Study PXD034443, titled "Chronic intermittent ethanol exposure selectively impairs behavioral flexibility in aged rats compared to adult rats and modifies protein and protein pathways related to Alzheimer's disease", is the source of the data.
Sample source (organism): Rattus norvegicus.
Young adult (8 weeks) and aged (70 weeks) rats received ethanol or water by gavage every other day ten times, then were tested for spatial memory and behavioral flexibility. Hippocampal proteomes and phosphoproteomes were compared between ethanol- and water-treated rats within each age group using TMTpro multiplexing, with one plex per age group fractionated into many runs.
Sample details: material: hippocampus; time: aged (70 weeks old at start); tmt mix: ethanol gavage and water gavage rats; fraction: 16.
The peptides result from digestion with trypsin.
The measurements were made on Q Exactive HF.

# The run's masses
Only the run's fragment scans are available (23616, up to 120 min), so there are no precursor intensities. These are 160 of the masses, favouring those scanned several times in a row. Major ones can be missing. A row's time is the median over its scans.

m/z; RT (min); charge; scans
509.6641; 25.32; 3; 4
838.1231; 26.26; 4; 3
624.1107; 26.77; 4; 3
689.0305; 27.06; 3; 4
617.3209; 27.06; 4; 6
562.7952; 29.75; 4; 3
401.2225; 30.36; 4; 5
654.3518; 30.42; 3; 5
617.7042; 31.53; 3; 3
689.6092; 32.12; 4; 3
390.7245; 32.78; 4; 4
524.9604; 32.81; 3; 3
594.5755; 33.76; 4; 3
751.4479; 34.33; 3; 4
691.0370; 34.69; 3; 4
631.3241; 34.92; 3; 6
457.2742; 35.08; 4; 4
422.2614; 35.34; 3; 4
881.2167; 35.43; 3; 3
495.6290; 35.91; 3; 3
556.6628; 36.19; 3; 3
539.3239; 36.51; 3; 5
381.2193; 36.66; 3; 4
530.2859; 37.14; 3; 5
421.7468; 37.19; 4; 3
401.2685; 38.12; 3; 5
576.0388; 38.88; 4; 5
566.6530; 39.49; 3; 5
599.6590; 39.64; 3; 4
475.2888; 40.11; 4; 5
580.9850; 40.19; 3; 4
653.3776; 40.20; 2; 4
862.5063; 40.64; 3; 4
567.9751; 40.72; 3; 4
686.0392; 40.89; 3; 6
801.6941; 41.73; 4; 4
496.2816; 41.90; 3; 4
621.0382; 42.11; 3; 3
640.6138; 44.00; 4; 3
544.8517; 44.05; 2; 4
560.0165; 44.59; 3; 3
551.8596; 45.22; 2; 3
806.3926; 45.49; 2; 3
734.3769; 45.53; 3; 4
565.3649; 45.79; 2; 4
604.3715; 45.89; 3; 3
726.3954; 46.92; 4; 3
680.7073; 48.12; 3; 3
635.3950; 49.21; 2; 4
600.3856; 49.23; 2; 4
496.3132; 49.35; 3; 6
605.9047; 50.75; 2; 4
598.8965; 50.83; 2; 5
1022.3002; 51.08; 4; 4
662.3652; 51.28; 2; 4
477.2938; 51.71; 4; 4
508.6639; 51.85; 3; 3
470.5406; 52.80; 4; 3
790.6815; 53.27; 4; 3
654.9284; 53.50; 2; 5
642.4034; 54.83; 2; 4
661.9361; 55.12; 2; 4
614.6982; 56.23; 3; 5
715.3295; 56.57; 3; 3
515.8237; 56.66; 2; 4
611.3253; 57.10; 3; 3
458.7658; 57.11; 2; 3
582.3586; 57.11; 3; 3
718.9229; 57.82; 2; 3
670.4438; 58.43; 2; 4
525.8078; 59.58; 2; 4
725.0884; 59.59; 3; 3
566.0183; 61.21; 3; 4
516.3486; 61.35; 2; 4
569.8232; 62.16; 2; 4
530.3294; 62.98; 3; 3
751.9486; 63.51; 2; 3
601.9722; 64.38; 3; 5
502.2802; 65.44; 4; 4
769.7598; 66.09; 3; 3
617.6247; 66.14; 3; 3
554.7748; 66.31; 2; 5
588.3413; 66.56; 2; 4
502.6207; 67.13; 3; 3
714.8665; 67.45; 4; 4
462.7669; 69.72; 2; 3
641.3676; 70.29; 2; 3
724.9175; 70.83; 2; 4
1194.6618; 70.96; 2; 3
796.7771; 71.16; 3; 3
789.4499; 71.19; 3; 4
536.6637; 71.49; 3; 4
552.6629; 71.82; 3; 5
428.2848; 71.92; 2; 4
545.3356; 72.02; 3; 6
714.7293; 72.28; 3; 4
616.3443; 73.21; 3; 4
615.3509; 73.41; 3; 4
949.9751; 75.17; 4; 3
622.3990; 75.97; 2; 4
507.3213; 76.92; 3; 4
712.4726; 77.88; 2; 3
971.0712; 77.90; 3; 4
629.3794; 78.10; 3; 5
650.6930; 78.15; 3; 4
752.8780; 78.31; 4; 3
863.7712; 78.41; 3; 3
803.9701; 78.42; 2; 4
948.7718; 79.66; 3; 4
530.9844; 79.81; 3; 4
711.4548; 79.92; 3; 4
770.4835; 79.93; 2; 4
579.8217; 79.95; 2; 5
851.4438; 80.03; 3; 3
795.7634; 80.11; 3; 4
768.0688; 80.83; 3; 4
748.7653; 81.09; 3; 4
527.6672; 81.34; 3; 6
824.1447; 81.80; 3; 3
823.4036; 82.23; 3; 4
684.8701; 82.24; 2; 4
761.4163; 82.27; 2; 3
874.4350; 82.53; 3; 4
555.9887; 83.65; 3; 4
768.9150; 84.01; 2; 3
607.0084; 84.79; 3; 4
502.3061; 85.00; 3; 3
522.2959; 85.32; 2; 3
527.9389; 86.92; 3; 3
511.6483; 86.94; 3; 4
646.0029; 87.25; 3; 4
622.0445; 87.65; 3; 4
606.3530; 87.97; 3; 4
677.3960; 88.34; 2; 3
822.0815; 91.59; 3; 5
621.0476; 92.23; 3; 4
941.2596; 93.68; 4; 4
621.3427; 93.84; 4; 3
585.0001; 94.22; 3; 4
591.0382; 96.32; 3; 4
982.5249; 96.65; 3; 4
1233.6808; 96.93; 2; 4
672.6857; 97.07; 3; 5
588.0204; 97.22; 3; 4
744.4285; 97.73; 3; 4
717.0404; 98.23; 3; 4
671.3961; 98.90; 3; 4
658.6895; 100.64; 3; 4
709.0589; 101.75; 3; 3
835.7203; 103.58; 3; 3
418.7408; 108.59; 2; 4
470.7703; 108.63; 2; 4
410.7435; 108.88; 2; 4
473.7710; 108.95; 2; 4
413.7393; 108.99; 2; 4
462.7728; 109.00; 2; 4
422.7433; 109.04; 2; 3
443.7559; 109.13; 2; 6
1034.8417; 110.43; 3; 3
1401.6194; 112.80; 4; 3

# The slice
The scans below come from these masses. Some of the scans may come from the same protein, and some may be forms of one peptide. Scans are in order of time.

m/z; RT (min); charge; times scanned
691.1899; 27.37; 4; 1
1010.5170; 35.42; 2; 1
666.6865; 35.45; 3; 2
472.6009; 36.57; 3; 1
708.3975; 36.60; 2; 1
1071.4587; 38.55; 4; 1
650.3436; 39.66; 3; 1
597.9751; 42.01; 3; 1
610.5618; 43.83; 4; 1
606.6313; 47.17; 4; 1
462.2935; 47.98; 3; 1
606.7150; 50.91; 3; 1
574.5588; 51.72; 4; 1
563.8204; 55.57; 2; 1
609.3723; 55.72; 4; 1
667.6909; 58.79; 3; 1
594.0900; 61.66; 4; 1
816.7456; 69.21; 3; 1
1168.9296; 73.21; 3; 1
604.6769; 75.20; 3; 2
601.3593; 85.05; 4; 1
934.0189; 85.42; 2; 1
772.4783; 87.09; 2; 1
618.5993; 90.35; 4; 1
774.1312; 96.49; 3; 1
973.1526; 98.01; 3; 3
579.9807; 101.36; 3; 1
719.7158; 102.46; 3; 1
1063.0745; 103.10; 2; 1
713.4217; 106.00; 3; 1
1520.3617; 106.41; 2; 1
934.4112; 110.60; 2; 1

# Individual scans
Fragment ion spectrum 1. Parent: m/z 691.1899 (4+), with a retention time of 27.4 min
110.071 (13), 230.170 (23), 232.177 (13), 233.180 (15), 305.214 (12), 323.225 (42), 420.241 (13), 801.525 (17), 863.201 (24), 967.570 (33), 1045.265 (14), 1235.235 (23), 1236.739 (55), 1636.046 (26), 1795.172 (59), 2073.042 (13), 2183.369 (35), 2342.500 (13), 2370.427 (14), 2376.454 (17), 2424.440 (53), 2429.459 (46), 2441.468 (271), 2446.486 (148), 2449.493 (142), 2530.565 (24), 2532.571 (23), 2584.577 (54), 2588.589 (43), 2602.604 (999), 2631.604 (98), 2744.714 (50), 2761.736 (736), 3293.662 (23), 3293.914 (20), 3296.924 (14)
Fragment matches: 801.53 y4+; 1795.17 y7+ +K(tmtpro)EK(tmtpro); 2342.50 y9+ +K(tmtpro)D; 420.24 b1+ +(tmtpro)-D; 967.57 b3+ +K(tmtpro)D; 2761.74 parent+; 305.21 whole tag
Best candidate: (tmtpro)-DK(tmtpro)DK(tmtpro)EK(tmtpro)PK(tmtpro)PR - strong
Source protein: Zinc finger CCCH domain-containing protein 18 (Zc3h18, Q6TQE1)

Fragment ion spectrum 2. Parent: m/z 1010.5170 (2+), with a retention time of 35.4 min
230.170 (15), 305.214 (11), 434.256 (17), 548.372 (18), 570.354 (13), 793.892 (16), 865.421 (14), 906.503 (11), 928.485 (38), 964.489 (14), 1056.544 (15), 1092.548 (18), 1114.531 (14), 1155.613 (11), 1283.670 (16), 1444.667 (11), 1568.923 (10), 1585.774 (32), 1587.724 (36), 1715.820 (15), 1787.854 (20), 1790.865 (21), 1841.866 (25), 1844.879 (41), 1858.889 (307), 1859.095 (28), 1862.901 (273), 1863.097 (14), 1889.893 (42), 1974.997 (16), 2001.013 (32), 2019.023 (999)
Fragment matches: none
Best candidate: no confident match

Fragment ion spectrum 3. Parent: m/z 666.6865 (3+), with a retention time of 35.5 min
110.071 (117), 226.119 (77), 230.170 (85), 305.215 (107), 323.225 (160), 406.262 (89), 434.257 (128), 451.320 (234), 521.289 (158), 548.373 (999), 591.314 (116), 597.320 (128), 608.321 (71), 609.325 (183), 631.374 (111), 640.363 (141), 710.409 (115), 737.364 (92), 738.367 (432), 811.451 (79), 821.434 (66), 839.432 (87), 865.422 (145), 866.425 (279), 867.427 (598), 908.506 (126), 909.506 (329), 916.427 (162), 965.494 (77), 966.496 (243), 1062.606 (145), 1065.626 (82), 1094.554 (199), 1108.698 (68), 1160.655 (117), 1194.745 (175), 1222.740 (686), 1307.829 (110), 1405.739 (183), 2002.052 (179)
Fragment matches: 451.32 y1+ +K(tmtpro); 548.37 y2+ +P; 434.26 b1+ +(tmtpro)-E; 521.29 b2+ +S; 608.32 b3+ +S; 737.36 b4+ +E; 865.42 b5+ +Q; 406.26 a1+; 305.22 whole tag
Best candidate: (tmtpro)-ESSEQVQPTC(cam)PK(tmtpro) - very strong
Source protein: Tetraspanin-2 (Tspan2, Q9JJW1)

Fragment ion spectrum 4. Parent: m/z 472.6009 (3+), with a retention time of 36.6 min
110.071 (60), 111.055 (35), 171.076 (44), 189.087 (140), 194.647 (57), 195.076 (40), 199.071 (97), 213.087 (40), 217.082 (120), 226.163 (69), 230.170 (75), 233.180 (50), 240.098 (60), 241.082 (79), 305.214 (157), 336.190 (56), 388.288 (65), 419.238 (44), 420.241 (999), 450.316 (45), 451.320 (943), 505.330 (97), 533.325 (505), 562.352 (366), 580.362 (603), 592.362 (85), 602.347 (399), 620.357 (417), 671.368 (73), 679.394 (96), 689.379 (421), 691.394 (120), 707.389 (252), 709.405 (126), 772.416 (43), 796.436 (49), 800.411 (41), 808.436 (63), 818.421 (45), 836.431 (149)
Fragment matches: 451.32 y1+ +K(tmtpro); 226.16 y1++; 580.36 y2+ +E; 709.41 y3+ +E; 796.44 y4+ +S; 420.24 b1+ +(tmtpro)-D; 533.33 b2+ +L; 620.36 b3+ +S; 707.39 b4+ +S; 836.43 b5+ +E; 562.35 y2-H2O+; 691.39 y3-H2O+; 602.35 b3-H2O+; 689.38 b4-H2O+; 818.42 b5-H2O+; 505.33 a2+; 592.36 a3+; 679.39 a4+; 808.44 a5+; 189.09 int. SE-CO; 199.07 int. SE-H2O; 217.08 int. SE; 305.21 whole tag
Best candidate: (tmtpro)-DLSSEEK(tmtpro) - very strong
Source protein: Tetraspanin-2 (Tspan2, Q9JJW1)

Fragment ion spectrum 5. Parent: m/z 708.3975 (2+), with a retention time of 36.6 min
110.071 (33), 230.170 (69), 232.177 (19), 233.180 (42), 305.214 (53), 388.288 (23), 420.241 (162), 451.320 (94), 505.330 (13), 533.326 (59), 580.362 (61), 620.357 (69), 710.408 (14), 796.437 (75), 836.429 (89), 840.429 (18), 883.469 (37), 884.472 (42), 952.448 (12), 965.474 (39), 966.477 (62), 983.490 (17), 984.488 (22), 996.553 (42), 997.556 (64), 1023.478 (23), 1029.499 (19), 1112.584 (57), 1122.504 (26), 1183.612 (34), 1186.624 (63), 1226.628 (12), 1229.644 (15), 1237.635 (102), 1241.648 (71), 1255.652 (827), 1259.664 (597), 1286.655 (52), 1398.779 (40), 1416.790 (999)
The same neutral mass as scan 4, at another charge and at about the same time. Shared peaks include that scan's b1+, b2+, b3+, b5+, y1+, y2+ and y4+.
Fragment matches: 451.32 y1+ +K(tmtpro); 580.36 y2+ +E; 796.44 y4+ +SE; 883.47 y5+ +S; 996.55 y6+ +L; 420.24 b1+ +(tmtpro)-D; 533.33 b2+ +L; 620.36 b3+ +S; 836.43 b5+ +SE; 965.47 b6+ +E; 505.33 a2+; 305.21 whole tag; 884.47 y5+ iso1
Best candidate: (tmtpro)-DLSSEEK(tmtpro) - very strong
Source protein: Tetraspanin-2 (Tspan2, Q9JJW1)

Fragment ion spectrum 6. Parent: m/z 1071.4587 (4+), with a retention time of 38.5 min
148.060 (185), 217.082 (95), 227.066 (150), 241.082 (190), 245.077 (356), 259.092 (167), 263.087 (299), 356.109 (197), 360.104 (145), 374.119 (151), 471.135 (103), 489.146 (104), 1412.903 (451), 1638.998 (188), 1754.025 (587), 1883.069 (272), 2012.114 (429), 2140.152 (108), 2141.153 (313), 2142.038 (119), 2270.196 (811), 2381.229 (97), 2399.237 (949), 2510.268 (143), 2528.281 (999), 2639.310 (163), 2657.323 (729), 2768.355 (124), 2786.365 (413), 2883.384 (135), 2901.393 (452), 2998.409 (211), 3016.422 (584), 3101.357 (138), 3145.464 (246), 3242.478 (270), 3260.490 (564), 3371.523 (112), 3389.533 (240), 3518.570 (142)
Fragment matches: 148.06 y1+ +E; 1412.90 b4+; 1639.00 b6+ +PE; 1754.03 b7+ +D; 1883.07 b8+ +E; 2012.11 b9+ +E; 2141.15 b10+ +E; 2270.20 b11+ +E; 2399.24 b12+ +E; 2528.28 b13+ +E; 2657.32 b14+ +E; 3016.42 b17+ +DDE; 3260.49 b19+ +DE; 3389.53 b20+ +E; 3518.57 b21+ +E; 259.09 y2-H2O+; 374.12 y3-H2O+; 2381.23 b12-H2O+; 2510.27 b13-H2O+; 2639.31 b14-H2O+; 2998.41 b17-H2O+; 3242.48 b19-H2O+; 3371.52 b20-H2O+; 217.08 int. ED-CO; 227.07 int. ED-H2O; 245.08 int. ED; 360.10 int. EDD; 489.15 int. EEDD
Best candidate: (tmtpro)-K(tmtpro)K(tmtpro)NEPEDEEEEEEEDDEDEEEEDEDEE - strong
Source protein: High mobility group protein B2 (A0ABK0LBC4)

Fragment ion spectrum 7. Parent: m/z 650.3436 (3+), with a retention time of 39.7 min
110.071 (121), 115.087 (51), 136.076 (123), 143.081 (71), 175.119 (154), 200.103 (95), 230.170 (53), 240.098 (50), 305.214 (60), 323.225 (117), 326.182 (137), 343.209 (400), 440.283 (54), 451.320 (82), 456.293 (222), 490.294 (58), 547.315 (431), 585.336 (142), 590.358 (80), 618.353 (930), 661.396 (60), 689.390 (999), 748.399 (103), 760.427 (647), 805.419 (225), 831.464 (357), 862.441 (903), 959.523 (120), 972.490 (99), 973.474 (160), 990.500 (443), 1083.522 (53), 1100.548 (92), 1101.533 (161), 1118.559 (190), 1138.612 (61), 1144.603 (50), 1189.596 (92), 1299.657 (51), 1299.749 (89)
Fragment matches: 175.12 y1+ +R; 343.21 y3+ +PA; 456.29 y4+ +I; 585.34 y5+ +E; 748.40 y6+ +Y; 805.42 y7+ +G; 862.44 y8+ +G; 990.50 y9+ +Q; 1118.56 y10+ +Q; 1189.60 y11+ +A; 490.29 b2+ +(tmtpro)-GQ; 547.32 b3+ +G; 618.35 b4+ +A; 689.39 b5+ +A; 760.43 b6+ +A; 831.46 b7+ +A; 959.52 b8+ +Q; 1144.60 b10+ +QG; 326.18 y3-NH3+; 972.49 y9-H2O+; 973.47 y9-NH3+; 1100.55 y10-H2O+; 1101.53 y10-NH3+; 590.36 a4+; 661.40 a5+; 115.09 int. AA-CO; 143.08 int. AA; 200.10 int. AQ; 136.08 imm Y; 305.21 whole tag
Best candidate: (tmtpro)-GQGAAAAQQGGYEIPAR - very strong
Source protein: Kinesin light chain 4 (Klc4, Q5PQM2)

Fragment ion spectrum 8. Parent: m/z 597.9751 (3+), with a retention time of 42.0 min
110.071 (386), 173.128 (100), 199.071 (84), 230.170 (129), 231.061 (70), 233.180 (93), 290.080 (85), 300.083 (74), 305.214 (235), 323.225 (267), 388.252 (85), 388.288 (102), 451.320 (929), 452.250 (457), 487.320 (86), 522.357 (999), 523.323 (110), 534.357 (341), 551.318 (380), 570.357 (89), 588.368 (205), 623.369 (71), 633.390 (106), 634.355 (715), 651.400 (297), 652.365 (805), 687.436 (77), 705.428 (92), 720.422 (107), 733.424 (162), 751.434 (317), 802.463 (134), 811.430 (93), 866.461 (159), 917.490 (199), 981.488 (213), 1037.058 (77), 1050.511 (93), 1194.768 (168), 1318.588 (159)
Fragment matches: 451.32 y1+ +K(tmtpro); 522.36 y2+ +A; 651.40 y3+ +E; 811.43 y4+ +C(cam); 452.25 b1+ +(tmtpro)-M(ox); 551.32 b2+ +V; 652.37 b3+ +T; 751.43 b4+ +V; 866.46 b5+ +N(deam); 981.49 b6+ +D; 633.39 y3-H2O+; 487.32 b2-CH4SO+; 588.37 b3-CH4SO+; 634.36 b3-H2O+; 687.44 b4-CH4SO+; 733.42 b4-H2O+; 802.46 b5-CH4SO+; 917.49 b6-CH4SO+; 523.32 a2+; 231.06 int. N(deam)D; 290.08 int. C(cam)E; 305.21 whole tag
Best candidate: (tmtpro)-M(ox)VTVN(deam)DC(cam)EAK(tmtpro) - very strong
Source protein: Sodium- and chloride-dependent GABA transporter 3 (Slc6a11, P31647)

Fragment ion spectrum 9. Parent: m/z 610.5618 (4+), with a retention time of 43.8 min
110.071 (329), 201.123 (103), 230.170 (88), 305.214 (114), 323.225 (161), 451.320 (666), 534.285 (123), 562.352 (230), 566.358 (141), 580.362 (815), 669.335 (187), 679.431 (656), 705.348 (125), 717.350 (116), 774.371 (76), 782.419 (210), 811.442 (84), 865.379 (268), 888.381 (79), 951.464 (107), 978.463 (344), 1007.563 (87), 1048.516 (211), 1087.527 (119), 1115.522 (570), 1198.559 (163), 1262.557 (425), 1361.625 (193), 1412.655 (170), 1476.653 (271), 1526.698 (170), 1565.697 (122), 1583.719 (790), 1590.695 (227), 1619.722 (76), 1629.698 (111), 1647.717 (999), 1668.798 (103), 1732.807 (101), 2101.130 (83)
Fragment matches: 451.32 y1+ +K(tmtpro); 580.36 y2+ +E; 679.43 y3+ +V; 534.29 b2+ +(tmtpro)-ND; 705.35 b4+ +GN; 865.38 b5+ +C(cam); 978.46 b6+ +I; 1115.52 b7+ +H; 1262.56 b8+ +M(ox); 1361.63 b9+ +V; 1476.65 b10+ +D; 1590.70 b11+ +N; 1647.72 b12+ +G; 562.35 y2-H2O+; 1198.56 b8-CH4SO+; 1412.66 b10-CH4SO+; 1526.70 b11-CH4SO+; 1583.72 b12-CH4SO+; 1629.70 b12-H2O+; 1087.53 a7+; 1619.72 a12+; 110.07 imm H; 305.21 whole tag
Best candidate: (tmtpro)-NDGNC(cam)IHM(ox)VDNGIVEK(tmtpro) - very strong
Source protein: Rap1 GTPase-GDP dissociation stimulator 1 (Rap1gds1, F1M7Y3)

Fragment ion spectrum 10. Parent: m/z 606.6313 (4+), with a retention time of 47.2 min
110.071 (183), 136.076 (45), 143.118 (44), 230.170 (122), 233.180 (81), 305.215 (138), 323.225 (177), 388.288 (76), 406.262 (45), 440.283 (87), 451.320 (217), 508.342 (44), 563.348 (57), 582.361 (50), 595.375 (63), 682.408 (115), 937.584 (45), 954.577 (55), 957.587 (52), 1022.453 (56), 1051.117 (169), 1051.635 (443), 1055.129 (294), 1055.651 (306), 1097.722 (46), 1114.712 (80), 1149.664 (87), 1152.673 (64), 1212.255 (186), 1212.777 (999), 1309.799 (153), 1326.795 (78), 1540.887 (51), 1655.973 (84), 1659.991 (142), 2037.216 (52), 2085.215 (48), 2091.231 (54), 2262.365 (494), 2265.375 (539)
Fragment matches: 451.32 y1+ +K(tmtpro); 1097.72 y4+ +VDK(tmtpro); 1309.80 y6+ +PD; 406.26 b1+ +(tmtpro)-T; 682.41 b3+ +YL; 1114.71 b4+ +K(tmtpro); 1326.80 b6+ +PD; 1540.89 b8+ +VD; 1212.26 parent++; 136.08 imm Y; 305.22 whole tag
Best candidate: (tmtpro)-TYLK(tmtpro)PDVDK(tmtpro)K(tmtpro) - strong
Source protein: Double C2-like domain-containing protein beta (Doc2b, P70610)

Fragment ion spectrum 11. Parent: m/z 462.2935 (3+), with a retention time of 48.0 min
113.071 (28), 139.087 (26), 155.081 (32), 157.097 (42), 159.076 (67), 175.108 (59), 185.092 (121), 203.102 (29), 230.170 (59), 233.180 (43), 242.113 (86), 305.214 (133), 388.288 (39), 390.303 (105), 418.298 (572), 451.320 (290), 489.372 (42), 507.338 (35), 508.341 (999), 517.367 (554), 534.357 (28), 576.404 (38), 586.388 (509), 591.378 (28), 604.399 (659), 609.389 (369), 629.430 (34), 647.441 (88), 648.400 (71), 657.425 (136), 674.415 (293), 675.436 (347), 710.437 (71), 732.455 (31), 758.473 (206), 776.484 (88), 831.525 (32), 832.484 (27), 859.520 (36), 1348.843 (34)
Fragment matches: 451.32 y1+ +K(tmtpro); 508.34 y2+ +G; 609.39 y3+ +T; 710.44 y4+ +T; 418.30 b1+ +(tmtpro)-L; 517.37 b2+ +V; 604.40 b3+ +S; 675.44 b4+ +A; 776.48 b5+ +T; 591.38 y3-H2O+; 586.39 b3-H2O+; 657.43 b4-H2O+; 758.47 b5-H2O+; 859.52 b6-H2O+; 390.30 a1+; 489.37 a2+; 576.40 a3+; 647.44 a4+; 159.08 int. SA; 175.11 int. TT-CO; 185.09 int. TT-H2O; 203.10 int. TT; 305.21 whole tag
Best candidate: (tmtpro)-LVSATTGK(tmtpro) - very strong
Source protein: Angio-associated, migratory cell protein (Aamp, G3V7V2)

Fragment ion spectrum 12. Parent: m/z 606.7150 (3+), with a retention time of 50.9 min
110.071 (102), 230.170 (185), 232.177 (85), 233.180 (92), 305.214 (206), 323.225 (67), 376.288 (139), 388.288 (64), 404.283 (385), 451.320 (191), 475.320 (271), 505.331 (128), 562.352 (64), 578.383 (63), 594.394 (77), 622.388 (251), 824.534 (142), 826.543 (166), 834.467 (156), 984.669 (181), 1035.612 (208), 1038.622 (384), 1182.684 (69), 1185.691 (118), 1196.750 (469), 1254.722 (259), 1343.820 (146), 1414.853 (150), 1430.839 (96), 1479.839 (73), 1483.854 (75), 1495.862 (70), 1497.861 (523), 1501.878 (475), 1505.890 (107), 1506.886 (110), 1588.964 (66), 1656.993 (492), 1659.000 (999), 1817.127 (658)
Fragment matches: 451.32 y1+ +K(tmtpro); 984.67 y3+ +TK(tmtpro); 1196.75 y5+ +PD; 1343.82 y6+ +F; 1414.85 y7+ +A; 404.28 b1+ +(tmtpro)-V; 475.32 b2+ +A; 622.39 b3+ +F; 834.47 b5+ +PD; 376.29 a1+; 594.39 a3+; 305.21 whole tag
Best candidate: (tmtpro)-VAFPDTK(tmtpro)K(tmtpro) - very strong
Source protein: Alpha/beta hydrolase domain-containing protein 17A (Abhd17a, Q5XIJ5) (or a close relative)

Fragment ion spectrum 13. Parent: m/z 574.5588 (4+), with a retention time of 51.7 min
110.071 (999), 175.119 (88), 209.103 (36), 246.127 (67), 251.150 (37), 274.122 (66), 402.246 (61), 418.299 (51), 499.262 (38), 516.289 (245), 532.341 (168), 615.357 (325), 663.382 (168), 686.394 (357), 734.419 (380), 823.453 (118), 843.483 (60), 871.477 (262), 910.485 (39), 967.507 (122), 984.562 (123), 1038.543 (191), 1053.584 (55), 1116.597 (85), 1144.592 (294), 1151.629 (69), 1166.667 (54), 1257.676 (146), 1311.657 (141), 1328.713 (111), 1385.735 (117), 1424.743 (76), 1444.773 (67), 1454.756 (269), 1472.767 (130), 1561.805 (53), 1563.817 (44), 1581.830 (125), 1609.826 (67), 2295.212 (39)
Fragment matches: 175.12 y1+ +R; 402.25 y4+ +GVA; 516.29 y5+ +N; 615.36 y6+ +V; 686.39 y7+ +A; 823.45 y8+ +H; 910.49 y9+ +S; 967.51 y10+ +G; 1038.54 y11+ +A; 1151.63 y12+ +I; 1311.66 y13+ +C(cam); 1424.74 y14+ +L; 1561.81 y15+ +H; 418.30 b1+ +(tmtpro)-I; 532.34 b2+ +N; 663.38 b3+ +M; 734.42 b4+ +A; 871.48 b5+ +H; 984.56 b6+ +L; 1144.59 b7+ +C(cam); 1257.68 b8+ +I; 1328.71 b9+ +A; 1385.74 b10+ +G; 1472.77 b11+ +S; 1609.83 b12+ +H; 499.26 y5-NH3+; 1454.76 b11-H2O+; 843.48 a5+; 1116.60 a7+; 1444.77 a11+; 1581.83 a12+; 2295.21 parent+; 209.10 int. AH; 246.13 int. LC(cam)-CO; 251.15 int. HL; 274.12 int. LC(cam); 110.07 imm H
Best candidate: (tmtpro)-INMAHLC(cam)IAGSHAVNGVAR - very strong
Source protein: Glycogen phosphorylase, muscle form (Pygm, P09812)

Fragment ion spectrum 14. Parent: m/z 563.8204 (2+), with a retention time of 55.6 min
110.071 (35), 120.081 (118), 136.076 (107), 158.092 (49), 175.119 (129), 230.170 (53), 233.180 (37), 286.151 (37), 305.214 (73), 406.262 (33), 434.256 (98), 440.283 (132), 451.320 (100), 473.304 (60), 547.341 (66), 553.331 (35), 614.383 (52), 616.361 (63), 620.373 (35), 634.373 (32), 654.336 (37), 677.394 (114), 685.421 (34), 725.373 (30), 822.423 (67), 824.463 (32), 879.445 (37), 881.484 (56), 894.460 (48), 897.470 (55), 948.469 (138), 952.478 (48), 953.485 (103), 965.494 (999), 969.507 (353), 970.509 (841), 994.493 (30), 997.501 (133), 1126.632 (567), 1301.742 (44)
Fragment matches: 175.12 y1+ +R; 654.34 y6+; 725.37 y7+ +A; 473.30 b2+ +(tmtpro)-PA; 620.37 b3+ +F; 677.39 b4+ +G; 824.46 b5+ +F; 881.48 b6+ +G; 158.09 y1-NH3+; 286.15 y3-NH3+; 1126.63 parent+; 120.08 imm F; 305.21 whole tag
Best candidate: (tmtpro)-PAFGFGAR - strong
Source protein: Copine-6 (Cpne6, A6KH05)

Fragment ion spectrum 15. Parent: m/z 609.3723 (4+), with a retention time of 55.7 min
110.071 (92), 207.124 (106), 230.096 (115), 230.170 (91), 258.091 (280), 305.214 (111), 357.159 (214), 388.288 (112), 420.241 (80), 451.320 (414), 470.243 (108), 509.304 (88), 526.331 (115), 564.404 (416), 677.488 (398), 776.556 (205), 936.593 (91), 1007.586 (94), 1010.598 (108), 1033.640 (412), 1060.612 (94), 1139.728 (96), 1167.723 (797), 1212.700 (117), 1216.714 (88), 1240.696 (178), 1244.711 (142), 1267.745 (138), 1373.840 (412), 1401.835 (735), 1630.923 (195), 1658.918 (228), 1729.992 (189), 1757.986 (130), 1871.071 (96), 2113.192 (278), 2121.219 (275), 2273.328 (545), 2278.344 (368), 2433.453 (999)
Fragment matches: 451.32 y1+ +K(tmtpro); 564.40 y2+ +L; 677.49 y3+ +L; 776.56 y4+ +V; 936.59 y5+ +C(cam); 1033.64 y6+ +P; 1267.75 y8+ +PH; 420.24 b1+ +(tmtpro)-D; 1167.72 b5+; 1401.84 b7+ +PH; 1658.92 b9+ +PC(cam); 1757.99 b10+ +V; 1871.07 b11+ +L; 1139.73 a5+; 1373.84 a7+; 1630.92 a9+; 1729.99 a10+; 230.10 int. PC(cam)-CO; 258.09 int. PC(cam); 357.16 int. PC(cam)V; 470.24 int. PC(cam)VL; 110.07 imm H; 305.21 whole tag
Best candidate: (tmtpro)-DTLTK(tmtpro)PHPC(cam)VLLK(tmtpro) - very strong
Source protein: Copine-6 (Cpne6, A6KH05)

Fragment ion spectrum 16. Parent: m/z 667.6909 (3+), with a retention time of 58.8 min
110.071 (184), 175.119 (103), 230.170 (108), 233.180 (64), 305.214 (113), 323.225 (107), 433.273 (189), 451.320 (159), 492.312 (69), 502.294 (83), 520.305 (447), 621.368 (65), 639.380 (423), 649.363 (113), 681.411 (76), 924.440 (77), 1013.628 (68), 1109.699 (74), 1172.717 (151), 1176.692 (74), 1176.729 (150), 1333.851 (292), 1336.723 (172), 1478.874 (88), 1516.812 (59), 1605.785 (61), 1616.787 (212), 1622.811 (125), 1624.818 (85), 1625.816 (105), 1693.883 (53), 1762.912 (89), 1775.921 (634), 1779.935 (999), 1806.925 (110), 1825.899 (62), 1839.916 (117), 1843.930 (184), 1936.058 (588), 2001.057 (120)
Fragment matches: 175.12 y1+ +R; 1013.63 b3+ +(tmtpro)-FK(tmtpro)E; 1176.69 b4+ +Y; 1336.72 b5+ +C(cam); 924.44 y7-CH4SO+; 1516.81 b7-CH4SO+; 2001.06 parent+; 305.21 whole tag
Best candidate: (tmtpro)-FK(tmtpro)EYC(cam)PM(ox)VFR - strong
Source protein: Phosphatidylinositol 5-phosphate 4-kinase type-2 beta (Pip4k2b, O88377) (or a close relative)

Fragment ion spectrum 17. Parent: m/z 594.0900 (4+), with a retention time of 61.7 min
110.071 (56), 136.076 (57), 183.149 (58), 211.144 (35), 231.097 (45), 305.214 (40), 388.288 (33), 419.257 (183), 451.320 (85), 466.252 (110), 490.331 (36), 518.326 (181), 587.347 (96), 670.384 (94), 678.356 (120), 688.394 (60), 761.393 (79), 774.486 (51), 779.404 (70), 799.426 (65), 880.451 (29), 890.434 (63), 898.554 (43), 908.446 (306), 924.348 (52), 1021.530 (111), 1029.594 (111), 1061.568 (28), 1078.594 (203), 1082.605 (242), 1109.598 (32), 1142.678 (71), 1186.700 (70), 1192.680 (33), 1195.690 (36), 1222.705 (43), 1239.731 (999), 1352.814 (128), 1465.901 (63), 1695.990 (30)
Fragment matches: 466.25 y4+; 898.55 y5+ +K(tmtpro); 1029.59 y6+ +M; 1142.68 y7+ +I; 1239.73 y8+ +P; 1352.81 y9+ +L; 1465.90 y10+ +L; 1695.99 y12+ +TE; 419.26 b1+ +(tmtpro)-N; 518.33 b2+ +V; 678.36 b3+ +C(cam); 779.40 b4+ +T; 908.45 b5+ +E; 1021.53 b6+ +L; 1222.71 y8-NH3+; 761.39 b4-H2O+; 890.43 b5-H2O+; 490.33 a2+; 880.45 a5+; 183.15 int. LP-CO; 211.14 int. LP; 231.10 int. TE; 774.49 int. PIMK(tmtpro); 110.07 imm H; 305.21 whole tag
Best candidate: (tmtpro)-NVC(cam)TELLPIMK(tmtpro)PHGR - very strong
Source protein: Carbonyl reductase [NADPH] 3 (Cbr3, B2GV72)

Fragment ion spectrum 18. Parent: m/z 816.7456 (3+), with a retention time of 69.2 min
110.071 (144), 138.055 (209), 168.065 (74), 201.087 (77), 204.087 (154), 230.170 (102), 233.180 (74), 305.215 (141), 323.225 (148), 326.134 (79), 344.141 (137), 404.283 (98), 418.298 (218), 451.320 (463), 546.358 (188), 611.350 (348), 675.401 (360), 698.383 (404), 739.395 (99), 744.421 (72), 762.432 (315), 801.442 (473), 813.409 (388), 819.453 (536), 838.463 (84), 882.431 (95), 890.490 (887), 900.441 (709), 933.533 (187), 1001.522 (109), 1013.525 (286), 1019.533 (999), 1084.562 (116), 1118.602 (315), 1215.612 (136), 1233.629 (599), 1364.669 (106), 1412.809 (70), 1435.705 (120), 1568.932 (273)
Fragment matches: 451.32 y1+ +K(tmtpro); 611.35 y2+ +C(cam); 698.38 y3+ +S; 813.41 y4+ +D; 900.44 y5+ +S; 1013.53 y6+ +L; 1084.56 y7+ +A; 1215.61 y8+ +M; 418.30 b1+ +(tmtpro)-I; 546.36 b2+ +Q; 675.40 b3+ +E; 762.43 b4+ +S; 819.45 b5+ +G; 890.49 b6+ +A; 1019.53 b7+ +E; 1118.60 b8+ +V; 1233.63 b9+ +D; 1364.67 b10+ +M; 1435.71 b11+ +A; 882.43 y5-H2O+; 744.42 b4-H2O+; 801.44 b5-H2O+; 1001.52 b7-H2O+; 201.09 int. AE; 305.22 whole tag
Best candidate: (tmtpro)-IQESGAEVDMALSDSC(cam)K(tmtpro) - very strong
Source protein: Zinc finger FYVE domain-containing protein 16 (Zfyve16, D4ADF6)

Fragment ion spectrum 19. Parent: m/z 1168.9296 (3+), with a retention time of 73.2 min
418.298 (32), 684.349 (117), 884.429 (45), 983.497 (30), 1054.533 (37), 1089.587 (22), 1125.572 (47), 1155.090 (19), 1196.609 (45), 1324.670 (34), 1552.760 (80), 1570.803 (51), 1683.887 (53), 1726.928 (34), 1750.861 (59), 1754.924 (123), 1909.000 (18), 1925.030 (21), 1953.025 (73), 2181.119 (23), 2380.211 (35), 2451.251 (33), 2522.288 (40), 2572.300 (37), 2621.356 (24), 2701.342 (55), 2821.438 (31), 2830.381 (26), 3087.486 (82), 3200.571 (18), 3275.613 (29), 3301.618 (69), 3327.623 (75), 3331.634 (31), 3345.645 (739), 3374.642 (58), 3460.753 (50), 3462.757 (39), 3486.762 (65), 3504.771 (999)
Fragment matches: 684.35 y6+; 884.43 y8+ +AE; 983.50 y9+ +V; 1054.53 y10+ +A; 1125.57 y11+ +A; 1196.61 y12+ +A; 1324.67 y13+ +Q; 1552.76 y15+ +PM; 1750.86 y17+ +PT; 2572.30 y25+; 2701.34 y26+ +E; 2830.38 y27+ +E; 3087.49 y30+ +GAE; 418.30 b1+ +(tmtpro)-L; 1089.59 b7+; 1570.80 b12+; 1683.89 b13+ +L; 1754.92 b14+ +A; 1953.03 b16+ +PT; 2181.12 b18+ +PM; 1155.09 b19++ +Q; 2380.21 b20+ +A; 2451.25 b21+ +A; 2522.29 b22+ +A; 2621.36 b23+ +V; 2821.44 b25+ +AE; 1726.93 a14+; 1925.03 a16+; 3504.77 parent+
Best candidate: (tmtpro)-LGAEEERPGTPELAPTPMQAAAVAEPMPSPR - very strong
Source protein: SH3 and multiple ankyrin repeat domains protein 3 (Shank3, Q9JLU4)

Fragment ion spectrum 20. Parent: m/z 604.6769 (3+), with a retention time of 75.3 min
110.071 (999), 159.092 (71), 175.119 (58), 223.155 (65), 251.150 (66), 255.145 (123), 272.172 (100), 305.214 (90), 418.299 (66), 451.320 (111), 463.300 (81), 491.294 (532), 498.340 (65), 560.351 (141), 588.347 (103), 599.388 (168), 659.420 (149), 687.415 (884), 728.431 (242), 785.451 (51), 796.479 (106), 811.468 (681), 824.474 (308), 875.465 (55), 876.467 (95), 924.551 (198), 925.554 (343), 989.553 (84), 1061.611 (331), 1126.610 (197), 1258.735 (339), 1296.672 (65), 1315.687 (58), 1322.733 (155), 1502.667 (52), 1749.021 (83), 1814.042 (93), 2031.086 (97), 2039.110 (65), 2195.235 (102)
Fragment matches: 175.12 y1+ +R; 272.17 y2+ +P; 498.34 y4+ +LL; 599.39 y5+ +T; 728.43 y6+ +E; 875.47 y7+ +M(ox); 491.29 b1+ +(tmtpro)-W; 588.35 b2+ +P; 687.42 b3+ +V; 824.47 b4+ +H; 255.15 y2-NH3+; 811.47 y7-CH4SO+; 924.55 y8-CH4SO+; 1061.61 y9-CH4SO+; 1296.67 b8-H2O+; 463.30 a1+; 560.35 a2+; 659.42 a3+; 796.48 a4+; 223.16 int. HL-CO; 251.15 int. HL; 110.07 imm H; 159.09 imm W; 305.21 whole tag
Best candidate: (tmtpro)-WPVHLM(ox)ETLLPR - very strong
Source protein: Glycogen phosphorylase, muscle form (Pygm, P09812)

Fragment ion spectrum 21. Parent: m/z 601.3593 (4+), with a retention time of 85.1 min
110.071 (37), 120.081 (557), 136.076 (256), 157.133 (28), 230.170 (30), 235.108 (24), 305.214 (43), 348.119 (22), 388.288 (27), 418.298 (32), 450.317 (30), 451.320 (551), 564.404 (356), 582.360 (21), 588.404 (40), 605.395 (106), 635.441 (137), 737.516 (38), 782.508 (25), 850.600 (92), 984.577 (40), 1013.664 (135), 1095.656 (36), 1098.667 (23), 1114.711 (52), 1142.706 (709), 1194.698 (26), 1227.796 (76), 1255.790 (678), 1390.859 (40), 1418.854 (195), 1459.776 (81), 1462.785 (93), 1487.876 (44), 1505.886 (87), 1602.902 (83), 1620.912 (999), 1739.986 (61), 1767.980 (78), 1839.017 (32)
Fragment matches: 451.32 y1+ +K(tmtpro); 564.40 y2+ +L; 635.44 y3+ +A; 782.51 y4+ +F; 984.58 y6+ +SD; 737.52 b1+ +(tmtpro)-K(tmtpro); 850.60 b2+ +I; 1013.66 b3+ +Y; 1142.71 b4+ +E; 1255.79 b5+ +I; 1418.85 b6+ +Y; 1505.89 b7+ +S; 1620.91 b8+ +D; 1767.98 b9+ +F; 1839.02 b10+ +A; 1487.88 b7-H2O+; 1602.90 b8-H2O+; 1114.71 a4+; 1227.80 a5+; 1390.86 a6+; 1739.99 a9+; 120.08 imm F; 136.08 imm Y; 305.21 whole tag
Best candidate: (tmtpro)-K(tmtpro)IYEIYSDFALK(tmtpro) - very strong
Source protein: Trafficking protein particle complex subunit 4 (Trappc4, Q69BT7)

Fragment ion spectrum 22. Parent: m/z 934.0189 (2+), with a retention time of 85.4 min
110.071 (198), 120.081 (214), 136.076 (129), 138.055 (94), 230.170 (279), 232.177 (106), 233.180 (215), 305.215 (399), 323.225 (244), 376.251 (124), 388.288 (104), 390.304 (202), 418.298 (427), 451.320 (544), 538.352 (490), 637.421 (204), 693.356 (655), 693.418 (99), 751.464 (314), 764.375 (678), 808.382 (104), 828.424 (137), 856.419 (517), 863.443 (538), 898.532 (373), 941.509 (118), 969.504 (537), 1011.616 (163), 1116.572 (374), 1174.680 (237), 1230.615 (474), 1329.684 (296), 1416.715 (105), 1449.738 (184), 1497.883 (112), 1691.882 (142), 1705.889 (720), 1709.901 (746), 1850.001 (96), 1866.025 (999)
Fragment matches: 451.32 y1+ +K(tmtpro); 538.35 y2+ +S; 637.42 y3+ +V; 751.46 y4+ +N; 898.53 y5+ +F; 1011.62 y6+ +L; 1174.68 y7+ +Y; 1449.74 y9+ +C(cam)D; 418.30 b1+ +(tmtpro)-I; 693.36 b3+ +C(cam)D; 856.42 b4+ +Y; 969.50 b5+ +L; 1116.57 b6+ +F; 1230.62 b7+ +N; 1329.68 b8+ +V; 1416.72 b9+ +S; 390.30 a1+; 828.42 a4+; 941.51 a5+; 120.08 imm F; 136.08 imm Y; 305.22 whole tag
Best candidate: (tmtpro)-IC(cam)DYLFNVSK(tmtpro) - very strong
Source protein: Double-stranded RNA-specific adenosine deaminase (Adar, P55266)

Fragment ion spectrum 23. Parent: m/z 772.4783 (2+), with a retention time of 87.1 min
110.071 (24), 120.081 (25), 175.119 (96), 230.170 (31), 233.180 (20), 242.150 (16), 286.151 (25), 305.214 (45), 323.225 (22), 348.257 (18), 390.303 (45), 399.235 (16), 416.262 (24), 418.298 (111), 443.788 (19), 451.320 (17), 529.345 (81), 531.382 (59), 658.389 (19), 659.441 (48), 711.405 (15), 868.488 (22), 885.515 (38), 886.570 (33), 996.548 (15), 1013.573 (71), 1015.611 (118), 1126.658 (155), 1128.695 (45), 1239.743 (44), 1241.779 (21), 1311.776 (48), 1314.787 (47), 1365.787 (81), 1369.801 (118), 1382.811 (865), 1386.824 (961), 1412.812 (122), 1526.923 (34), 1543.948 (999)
Fragment matches: 175.12 y1+ +R; 416.26 y3+ +LQ; 529.35 y4+ +I; 658.39 y5+ +E; 885.52 y7+ +NL; 1013.57 y8+ +Q; 1126.66 y9+ +L; 418.30 b1+ +(tmtpro)-L; 531.38 b2+ +L; 659.44 b3+ +Q; 886.57 b5+ +NL; 1015.61 b6+ +E; 1128.70 b7+ +I; 1241.78 b8+ +L; 286.15 y2-NH3+; 399.24 y3-NH3+; 868.49 y7-NH3+; 996.55 y8-NH3+; 390.30 a1+; 1543.95 parent+; 305.21 whole tag
Best candidate: (tmtpro)-LLQNLEILQR - very strong
Source protein: Oxysterol-binding protein (Osbpl6, A6HMH4)

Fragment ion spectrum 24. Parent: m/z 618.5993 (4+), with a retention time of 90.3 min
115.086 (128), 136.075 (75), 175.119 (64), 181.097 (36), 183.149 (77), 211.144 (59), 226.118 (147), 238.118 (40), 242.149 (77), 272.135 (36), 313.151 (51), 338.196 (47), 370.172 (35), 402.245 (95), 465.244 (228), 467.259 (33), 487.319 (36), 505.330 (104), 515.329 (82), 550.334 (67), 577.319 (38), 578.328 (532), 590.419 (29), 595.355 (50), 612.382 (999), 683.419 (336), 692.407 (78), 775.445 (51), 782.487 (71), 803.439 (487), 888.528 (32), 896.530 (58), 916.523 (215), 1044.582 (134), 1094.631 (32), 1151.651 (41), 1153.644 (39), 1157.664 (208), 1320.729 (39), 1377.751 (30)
Fragment matches: 175.12 y1+ +R; 402.25 y3+ +IN; 515.33 y4+ +I; 612.38 y5+ +P; 683.42 y6+ +A; 782.49 y7+ +V; 896.53 y8+ +N; 1094.63 y10+ +PT; 1151.65 y11+ +G; 465.24 b1+ +(tmtpro)-C(cam); 578.33 b2+ +L; 803.44 b4+ +PQ; 916.52 b5+ +I; 1044.58 b6+ +Q; 1157.66 b7+ +L; 1320.73 b8+ +Y; 1377.75 b9+ +G; 272.14 y2-NH3+; 595.36 y5-NH3+; 550.33 a2+; 775.45 a4+; 888.53 a5+; 183.15 int. LP-CO; 211.14 int. LP; 226.12 int. PQ; 242.15 int. QI; 313.15 int. PTN; 370.17 int. GPTN; 467.26 int. PQIQ; 136.08 imm Y
Best candidate: (tmtpro)-C(cam)LPQIQLYGPTNVAPIINR - very strong
Source protein: Copine-6 (Cpne6, A6KH05)

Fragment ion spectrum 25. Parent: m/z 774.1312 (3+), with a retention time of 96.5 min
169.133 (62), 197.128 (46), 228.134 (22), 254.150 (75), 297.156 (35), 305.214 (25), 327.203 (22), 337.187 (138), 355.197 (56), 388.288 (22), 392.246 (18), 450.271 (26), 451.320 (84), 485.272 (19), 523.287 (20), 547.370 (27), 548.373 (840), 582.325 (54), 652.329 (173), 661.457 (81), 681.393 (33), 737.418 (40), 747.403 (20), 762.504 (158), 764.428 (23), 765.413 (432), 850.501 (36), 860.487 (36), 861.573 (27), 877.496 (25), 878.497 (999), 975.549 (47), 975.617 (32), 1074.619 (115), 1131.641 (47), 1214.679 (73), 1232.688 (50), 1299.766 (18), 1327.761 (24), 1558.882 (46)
Fragment matches: 451.32 y1+ +K(tmtpro); 548.37 y2+ +P; 661.46 y3+ +L; 762.50 y4+ +T; 861.57 y5+ +V; 975.62 y6+ +N; 392.25 b1+ +(tmtpro)-S; 523.29 b2+ +M; 652.33 b3+ +E; 765.41 b4+ +I; 878.50 b5+ +L; 975.55 b6+ +P; 1074.62 b7+ +V; 1131.64 b8+ +G; 1232.69 b9+ +T; 1558.88 b12+ +LNV; 747.40 b4-H2O+; 860.49 b5-H2O+; 1214.68 b9-H2O+; 1327.76 b10-H2O+; 737.42 a4+; 850.50 a5+; 169.13 int. PV-CO; 197.13 int. PV; 228.13 int. LN; 254.15 int. PVG; 327.20 int. LNV; 355.20 int. PVGT; 582.33 int. PVGTLN; 305.21 whole tag
Best candidate: (tmtpro)-SMEILPVGTLNVTLPK(tmtpro) - very strong
Source protein: Oxysterol-binding protein (Osbpl6, A6HMH4)

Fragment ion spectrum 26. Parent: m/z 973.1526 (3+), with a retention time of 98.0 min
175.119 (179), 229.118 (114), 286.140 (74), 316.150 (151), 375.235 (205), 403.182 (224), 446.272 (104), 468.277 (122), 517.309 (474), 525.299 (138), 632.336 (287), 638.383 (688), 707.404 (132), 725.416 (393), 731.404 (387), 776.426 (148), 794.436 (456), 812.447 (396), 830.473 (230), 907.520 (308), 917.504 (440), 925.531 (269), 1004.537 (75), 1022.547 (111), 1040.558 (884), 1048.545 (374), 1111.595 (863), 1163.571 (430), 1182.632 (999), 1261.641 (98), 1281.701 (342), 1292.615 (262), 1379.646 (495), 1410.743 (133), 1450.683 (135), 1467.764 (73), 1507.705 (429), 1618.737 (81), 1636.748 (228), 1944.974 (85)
Fragment matches: 175.12 y1+ +R; 375.24 y3+ +SL; 446.27 y4+ +A; 517.31 y5+ +A; 632.34 y6+ +D; 731.40 y7+ +V; 830.47 y8+ +V; 917.50 y9+ +S; 1048.55 y10+ +M; 1163.57 y11+ +D; 1292.62 y12+ +E; 1379.65 y13+ +S; 1450.68 y14+ +A; 1507.71 y15+ +G; 1636.75 y16+ +E; 468.28 b1+ +(tmtpro)-Y; 525.30 b2+ +G; 638.38 b3+ +I; 725.42 b4+ +S; 812.45 b5+ +S; 925.53 b6+ +L; 1040.56 b7+ +D; 1111.60 b8+ +A; 1182.63 b9+ +A; 1281.70 b10+ +V; 1410.74 b11+ +E; 1467.76 b12+ +G; 1618.74 y16-H2O+; 707.40 b4-H2O+; 794.44 b5-H2O+; 907.52 b6-H2O+; 1022.55 b7-H2O+; 229.12 int. LD; 286.14 int. VEG; 316.15 int. SLD; 403.18 int. SSLD
Best candidate: (tmtpro)-YGISSLDAAVEGASEDMSVVDAASLR - very strong
Source protein: Mitochondrial fission factor (Mff, Q4KM98)

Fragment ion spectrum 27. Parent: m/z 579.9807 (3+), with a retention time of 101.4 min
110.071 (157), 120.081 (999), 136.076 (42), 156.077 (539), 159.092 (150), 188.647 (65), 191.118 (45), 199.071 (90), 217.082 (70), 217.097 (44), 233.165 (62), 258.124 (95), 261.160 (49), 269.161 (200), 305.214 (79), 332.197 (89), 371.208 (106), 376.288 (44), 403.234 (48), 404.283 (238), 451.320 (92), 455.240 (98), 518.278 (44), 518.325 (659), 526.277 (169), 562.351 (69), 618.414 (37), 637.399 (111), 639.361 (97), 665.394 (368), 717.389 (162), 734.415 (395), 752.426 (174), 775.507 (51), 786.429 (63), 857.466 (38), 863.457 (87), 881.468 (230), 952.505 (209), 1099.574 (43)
Fragment matches: 156.08 y1+ +H; 269.16 y2+ +I; 455.24 y3+ +W; 526.28 y4+ +A; 639.36 y5+ +I; 786.43 y6+ +F; 857.47 y7+ +A; 404.28 b1+ +(tmtpro)-V; 518.33 b2+ +N; 665.39 b3+ +F; 752.43 b4+ +S; 881.47 b5+ +E; 952.51 b6+ +A; 1099.57 b7+ +F; 734.42 b4-H2O+; 863.46 b5-H2O+; 376.29 a1+; 637.40 a3+; 199.07 int. SE-H2O; 217.08 int. SE; 233.17 int. FI-CO; 258.12 int. AW; 261.16 int. FI; 332.20 int. AFI; 371.21 int. IAW; 403.23 int. AFIA; 518.28 int. FIAW; 110.07 imm H; 120.08 imm F; 159.09 imm W; 305.21 whole tag
Best candidate: (tmtpro)-VNFSEAFIAWIH - very strong
Source protein: V-type proton ATPase subunit C 1 (Atp6v1c1, Q5FVI6) (or a close relative)

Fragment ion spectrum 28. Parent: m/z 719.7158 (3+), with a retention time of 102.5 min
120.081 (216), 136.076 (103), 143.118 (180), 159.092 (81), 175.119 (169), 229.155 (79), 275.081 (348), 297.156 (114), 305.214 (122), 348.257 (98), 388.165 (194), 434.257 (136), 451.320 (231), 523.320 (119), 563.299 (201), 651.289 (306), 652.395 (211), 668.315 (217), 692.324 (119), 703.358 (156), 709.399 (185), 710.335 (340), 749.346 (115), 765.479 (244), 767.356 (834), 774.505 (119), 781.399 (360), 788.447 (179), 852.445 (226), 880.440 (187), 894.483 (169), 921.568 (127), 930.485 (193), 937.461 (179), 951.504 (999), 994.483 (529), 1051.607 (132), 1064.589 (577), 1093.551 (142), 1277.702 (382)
Fragment matches: 175.12 y1+ +R; 668.32 y4+ +W(diox)FQ; 781.40 y5+ +L; 894.48 y6+ +L; 951.50 y7+ +G; 1064.59 y8+ +L; 1277.70 y11+ +GGV; 434.26 b1+ +(tmtpro)-E; 563.30 b2+ +E; 710.34 b3+ +M(ox); 767.36 b4+ +G; 880.44 b5+ +I; 937.46 b6+ +G; 994.48 b7+ +G; 1093.55 b8+ +V; 651.29 y4-NH3+; 692.32 b3-H2O+; 703.36 b4-CH4SO+; 749.35 b4-H2O+; 930.49 b7-CH4SO+; 852.45 a5+; 120.08 imm F; 159.09 imm W; 305.21 whole tag
Best candidate: (tmtpro)-EEM(ox)GIGGVLGLLW(diox)FQR - strong
Source protein: ATP-citrate synthase (Acly, P16638)

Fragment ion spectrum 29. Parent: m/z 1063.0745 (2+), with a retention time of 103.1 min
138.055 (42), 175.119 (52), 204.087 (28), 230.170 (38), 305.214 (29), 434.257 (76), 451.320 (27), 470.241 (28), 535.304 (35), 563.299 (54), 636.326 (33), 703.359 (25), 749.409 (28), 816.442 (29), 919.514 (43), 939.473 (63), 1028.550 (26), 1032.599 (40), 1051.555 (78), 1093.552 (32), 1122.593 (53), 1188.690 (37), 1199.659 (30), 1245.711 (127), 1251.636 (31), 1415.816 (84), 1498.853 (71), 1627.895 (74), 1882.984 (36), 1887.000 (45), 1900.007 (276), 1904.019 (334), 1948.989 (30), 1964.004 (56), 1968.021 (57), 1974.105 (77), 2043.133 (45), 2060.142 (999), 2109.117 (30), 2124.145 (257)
Relative to scan 28, the neutral mass is about 31.99 Da lighter. Recurring here: that scan's b1+, b2+, b8+ and y1+. Shifted by that mass: scan 28's y4+ to 636.33, y5+ to 749.41, y7+ to 919.51, y8+ to 1032.60, y11+ to 1245.71.
Fragment matches: 175.12 y1+ +R; 636.33 y4+ +WFQ; 749.41 y5+ +L; 919.51 y7+ +GL; 1032.60 y8+ +L; 1188.69 y10+ +GV; 1245.71 y11+ +G; 1415.82 y13+ +GI; 434.26 b1+ +(tmtpro)-E; 563.30 b2+ +E; 1093.55 b8+; 1498.85 y14-CH4SO+; 1627.90 y15-CH4SO+; 703.36 b4-CH4SO+; 816.44 b5-CH4SO+; 1199.66 b10-CH4SO+; 535.30 a2+; 305.21 whole tag
Best candidate: (tmtpro)-EEM(ox)GIGGVLGLLWFQR - very strong
Source protein: ATP-citrate synthase (Acly, P16638)

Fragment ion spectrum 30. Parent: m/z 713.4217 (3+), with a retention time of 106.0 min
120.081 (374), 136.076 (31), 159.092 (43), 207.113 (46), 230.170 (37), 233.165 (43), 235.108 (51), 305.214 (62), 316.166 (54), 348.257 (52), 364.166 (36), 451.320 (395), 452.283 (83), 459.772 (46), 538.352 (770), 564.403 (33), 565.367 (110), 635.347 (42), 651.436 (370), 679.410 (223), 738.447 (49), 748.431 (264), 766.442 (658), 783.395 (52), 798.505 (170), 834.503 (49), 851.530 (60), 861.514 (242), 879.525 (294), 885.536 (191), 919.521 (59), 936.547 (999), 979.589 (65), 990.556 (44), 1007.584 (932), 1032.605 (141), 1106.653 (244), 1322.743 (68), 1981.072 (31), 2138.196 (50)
Fragment matches: 451.32 y1+ +K(tmtpro); 538.35 y2+ +S; 651.44 y3+ +I; 798.51 y4+ +F; 885.54 y5+ +S; 1032.61 y6+ +F; 452.28 b1+ +(tmtpro)-F; 565.37 b2+ +L; 679.41 b3+ +N; 766.44 b4+ +S; 879.53 b5+ +L; 936.55 b6+ +G; 1007.58 b7+ +A; 1106.65 b8+ +V; 748.43 b4-H2O+; 861.51 b5-H2O+; 919.52 b6-NH3+; 990.56 b7-NH3+; 1322.74 b10-H2O+; 738.45 a4+; 851.53 a5+; 979.59 a7+; 207.11 int. FS-CO; 235.11 int. FS; 120.08 imm F; 305.21 whole tag
Best candidate: (tmtpro)-FLNSLGAVFSFISK(tmtpro) - very strong
Source protein: Ceramide-1-phosphate transfer protein (Cptp, Q5XIS2)

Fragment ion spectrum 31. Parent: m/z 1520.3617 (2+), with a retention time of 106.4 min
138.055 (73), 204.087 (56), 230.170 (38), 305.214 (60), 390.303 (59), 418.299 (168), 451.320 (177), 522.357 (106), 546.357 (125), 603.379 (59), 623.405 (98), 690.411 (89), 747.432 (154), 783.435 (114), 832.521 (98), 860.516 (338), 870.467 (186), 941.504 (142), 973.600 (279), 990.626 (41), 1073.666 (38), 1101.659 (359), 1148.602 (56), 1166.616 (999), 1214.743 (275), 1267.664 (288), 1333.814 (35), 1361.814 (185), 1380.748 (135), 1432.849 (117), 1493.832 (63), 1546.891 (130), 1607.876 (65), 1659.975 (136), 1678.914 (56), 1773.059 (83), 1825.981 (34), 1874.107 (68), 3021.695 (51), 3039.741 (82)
Fragment matches: 451.32 y1+ +K(tmtpro); 522.36 y2+ +A; 623.41 y3+ +T; 783.44 y4+ +C(cam); 870.47 y5+ +S; 941.50 y6+ +A; 1166.62 y8+ +PQ; 1267.66 y9+ +T; 1380.75 y10+ +L; 1493.83 y11+ +L; 1607.88 y12+ +N; 1678.91 y13+ +A; 1825.98 y14+ +F; 418.30 b1+ +(tmtpro)-I; 546.36 b2+ +Q; 603.38 b3+ +G; 690.41 b4+ +S; 747.43 b5+ +G; 860.52 b6+ +I; 973.60 b7+ +L; 1101.66 b8+ +Q; 1214.74 b9+ +L; 1361.81 b10+ +F; 1432.85 b11+ +A; 1546.89 b12+ +N; 1659.98 b13+ +L; 1773.06 b14+ +L; 1874.11 b15+ +T; 1148.60 y8-H2O+; 390.30 a1+; 832.52 a6+; 1073.67 a8+; 1333.81 a10+; 305.21 whole tag
Best candidate: (tmtpro)-IQGSGILQLFANLLTPQASC(cam)TAK(tmtpro) - very strong
Source protein: Rap1 GTPase-GDP dissociation stimulator 1 (Rap1gds1, F1M7Y3)

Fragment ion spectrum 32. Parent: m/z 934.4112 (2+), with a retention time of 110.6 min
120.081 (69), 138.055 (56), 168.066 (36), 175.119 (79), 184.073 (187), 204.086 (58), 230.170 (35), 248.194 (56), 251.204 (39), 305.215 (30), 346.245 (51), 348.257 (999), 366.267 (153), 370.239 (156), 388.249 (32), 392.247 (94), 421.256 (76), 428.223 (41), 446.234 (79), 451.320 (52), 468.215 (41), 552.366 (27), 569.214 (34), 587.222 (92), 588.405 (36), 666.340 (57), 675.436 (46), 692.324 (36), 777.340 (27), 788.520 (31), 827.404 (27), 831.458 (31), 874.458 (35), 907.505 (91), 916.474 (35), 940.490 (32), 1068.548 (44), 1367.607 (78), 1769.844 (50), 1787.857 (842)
Fragment matches: none
Best candidate: none found

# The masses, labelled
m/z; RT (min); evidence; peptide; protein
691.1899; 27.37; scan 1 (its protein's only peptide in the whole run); (tmtpro)-DK(tmtpro)DK(tmtpro)EK(tmtpro)PK(tmtpro)PR; Zc3h18 (rests on one peptide)
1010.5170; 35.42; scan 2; unknown; -
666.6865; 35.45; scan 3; (tmtpro)-ESSEQVQPTC(cam)PK(tmtpro); Tspan2
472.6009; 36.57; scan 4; (tmtpro)-DLSSEEK(tmtpro); Tspan2
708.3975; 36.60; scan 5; (tmtpro)-DLSSEEK(tmtpro); Tspan2
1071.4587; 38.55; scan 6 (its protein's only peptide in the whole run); (tmtpro)-K(tmtpro)K(tmtpro)NEPEDEEEEEEEDDEDEEEEDEDEE; High mobility group protein B2 (A0ABK0LBC4) (rests on one peptide)
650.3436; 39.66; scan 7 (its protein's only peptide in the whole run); (tmtpro)-GQGAAAAQQGGYEIPAR; Klc4 (rests on one peptide)
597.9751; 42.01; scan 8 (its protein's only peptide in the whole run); (tmtpro)-M(ox)VTVN(deam)DC(cam)EAK(tmtpro); Slc6a11 (rests on one peptide)
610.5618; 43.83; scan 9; (tmtpro)-NDGNC(cam)IHM(ox)VDNGIVEK(tmtpro); Rap1gds1
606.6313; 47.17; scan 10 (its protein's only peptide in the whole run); (tmtpro)-TYLK(tmtpro)PDVDK(tmtpro)K(tmtpro); Doc2b (rests on one peptide)
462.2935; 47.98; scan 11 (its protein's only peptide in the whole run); (tmtpro)-LVSATTGK(tmtpro); Aamp (rests on one peptide)
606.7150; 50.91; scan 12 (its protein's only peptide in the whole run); (tmtpro)-VAFPDTK(tmtpro)K(tmtpro); Abhd17a (or a close relative) (rests on one peptide)
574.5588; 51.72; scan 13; (tmtpro)-INMAHLC(cam)IAGSHAVNGVAR; Pygm
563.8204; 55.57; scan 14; (tmtpro)-PAFGFGAR; Cpne6
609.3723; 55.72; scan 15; (tmtpro)-DTLTK(tmtpro)PHPC(cam)VLLK(tmtpro); Cpne6
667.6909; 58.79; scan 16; (tmtpro)-FK(tmtpro)EYC(cam)PM(ox)VFR; Pip4k2b (or a close relative)
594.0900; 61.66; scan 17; (tmtpro)-NVC(cam)TELLPIMK(tmtpro)PHGR; Cbr3
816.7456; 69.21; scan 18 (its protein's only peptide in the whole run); (tmtpro)-IQESGAEVDMALSDSC(cam)K(tmtpro); Zfyve16 (rests on one peptide)
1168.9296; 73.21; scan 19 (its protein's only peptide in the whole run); (tmtpro)-LGAEEERPGTPELAPTPMQAAAVAEPMPSPR; Shank3 (rests on one peptide)
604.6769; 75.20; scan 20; (tmtpro)-WPVHLM(ox)ETLLPR; Pygm
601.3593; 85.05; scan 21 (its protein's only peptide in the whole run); (tmtpro)-K(tmtpro)IYEIYSDFALK(tmtpro); Trappc4 (rests on one peptide)
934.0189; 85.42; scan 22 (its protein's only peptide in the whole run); (tmtpro)-IC(cam)DYLFNVSK(tmtpro); Adar (rests on one peptide)
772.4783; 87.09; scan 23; (tmtpro)-LLQNLEILQR; Osbpl6
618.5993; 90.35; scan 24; (tmtpro)-C(cam)LPQIQLYGPTNVAPIINR; Cpne6
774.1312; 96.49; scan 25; (tmtpro)-SMEILPVGTLNVTLPK(tmtpro); Osbpl6
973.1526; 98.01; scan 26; (tmtpro)-YGISSLDAAVEGASEDMSVVDAASLR; Mff
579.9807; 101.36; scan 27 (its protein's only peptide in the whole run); (tmtpro)-VNFSEAFIAWIH; Atp6v1c1 (or a close relative) (rests on one peptide)
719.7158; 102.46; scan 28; (tmtpro)-EEM(ox)GIGGVLGLLW(diox)FQR; Acly
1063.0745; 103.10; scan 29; (tmtpro)-EEM(ox)GIGGVLGLLWFQR; Acly
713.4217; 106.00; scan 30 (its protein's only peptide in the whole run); (tmtpro)-FLNSLGAVFSFISK(tmtpro); Cptp (rests on one peptide)
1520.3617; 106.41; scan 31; (tmtpro)-IQGSGILQLFANLLTPQASC(cam)TAK(tmtpro); Rap1gds1
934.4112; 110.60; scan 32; unknown; -

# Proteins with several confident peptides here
- Scans 3, 4 and 5: 2 peptides of Tetraspanin-2 (Tspan2, Q9JJW1). These scans cover residues 44-50 and 155-166 of its 221 residues.
- Scans 9 and 31: 2 peptides of Rap1 GTPase-GDP dissociation stimulator 1 (Rap1gds1, F1M7Y3). These scans cover residues 45-67 and 297-312 of its 558 residues.
- Scans 13 and 20: 2 peptides of Glycogen phosphorylase, muscle form (Pygm, P09812). These scans cover residues 388-399 and 440-458 of its 842 residues.
- Scans 14, 15 and 24: 3 peptides of Copine-6 (Cpne6, A6KH05). These scans cover residues 35-47, 358-365 and 400-418 of its 557 residues.
- Scans 23 and 25: 2 peptides of Oxysterol-binding protein (Osbpl6, A6HMH4). These scans cover residues 278-287 and 704-719 of its 984 residues.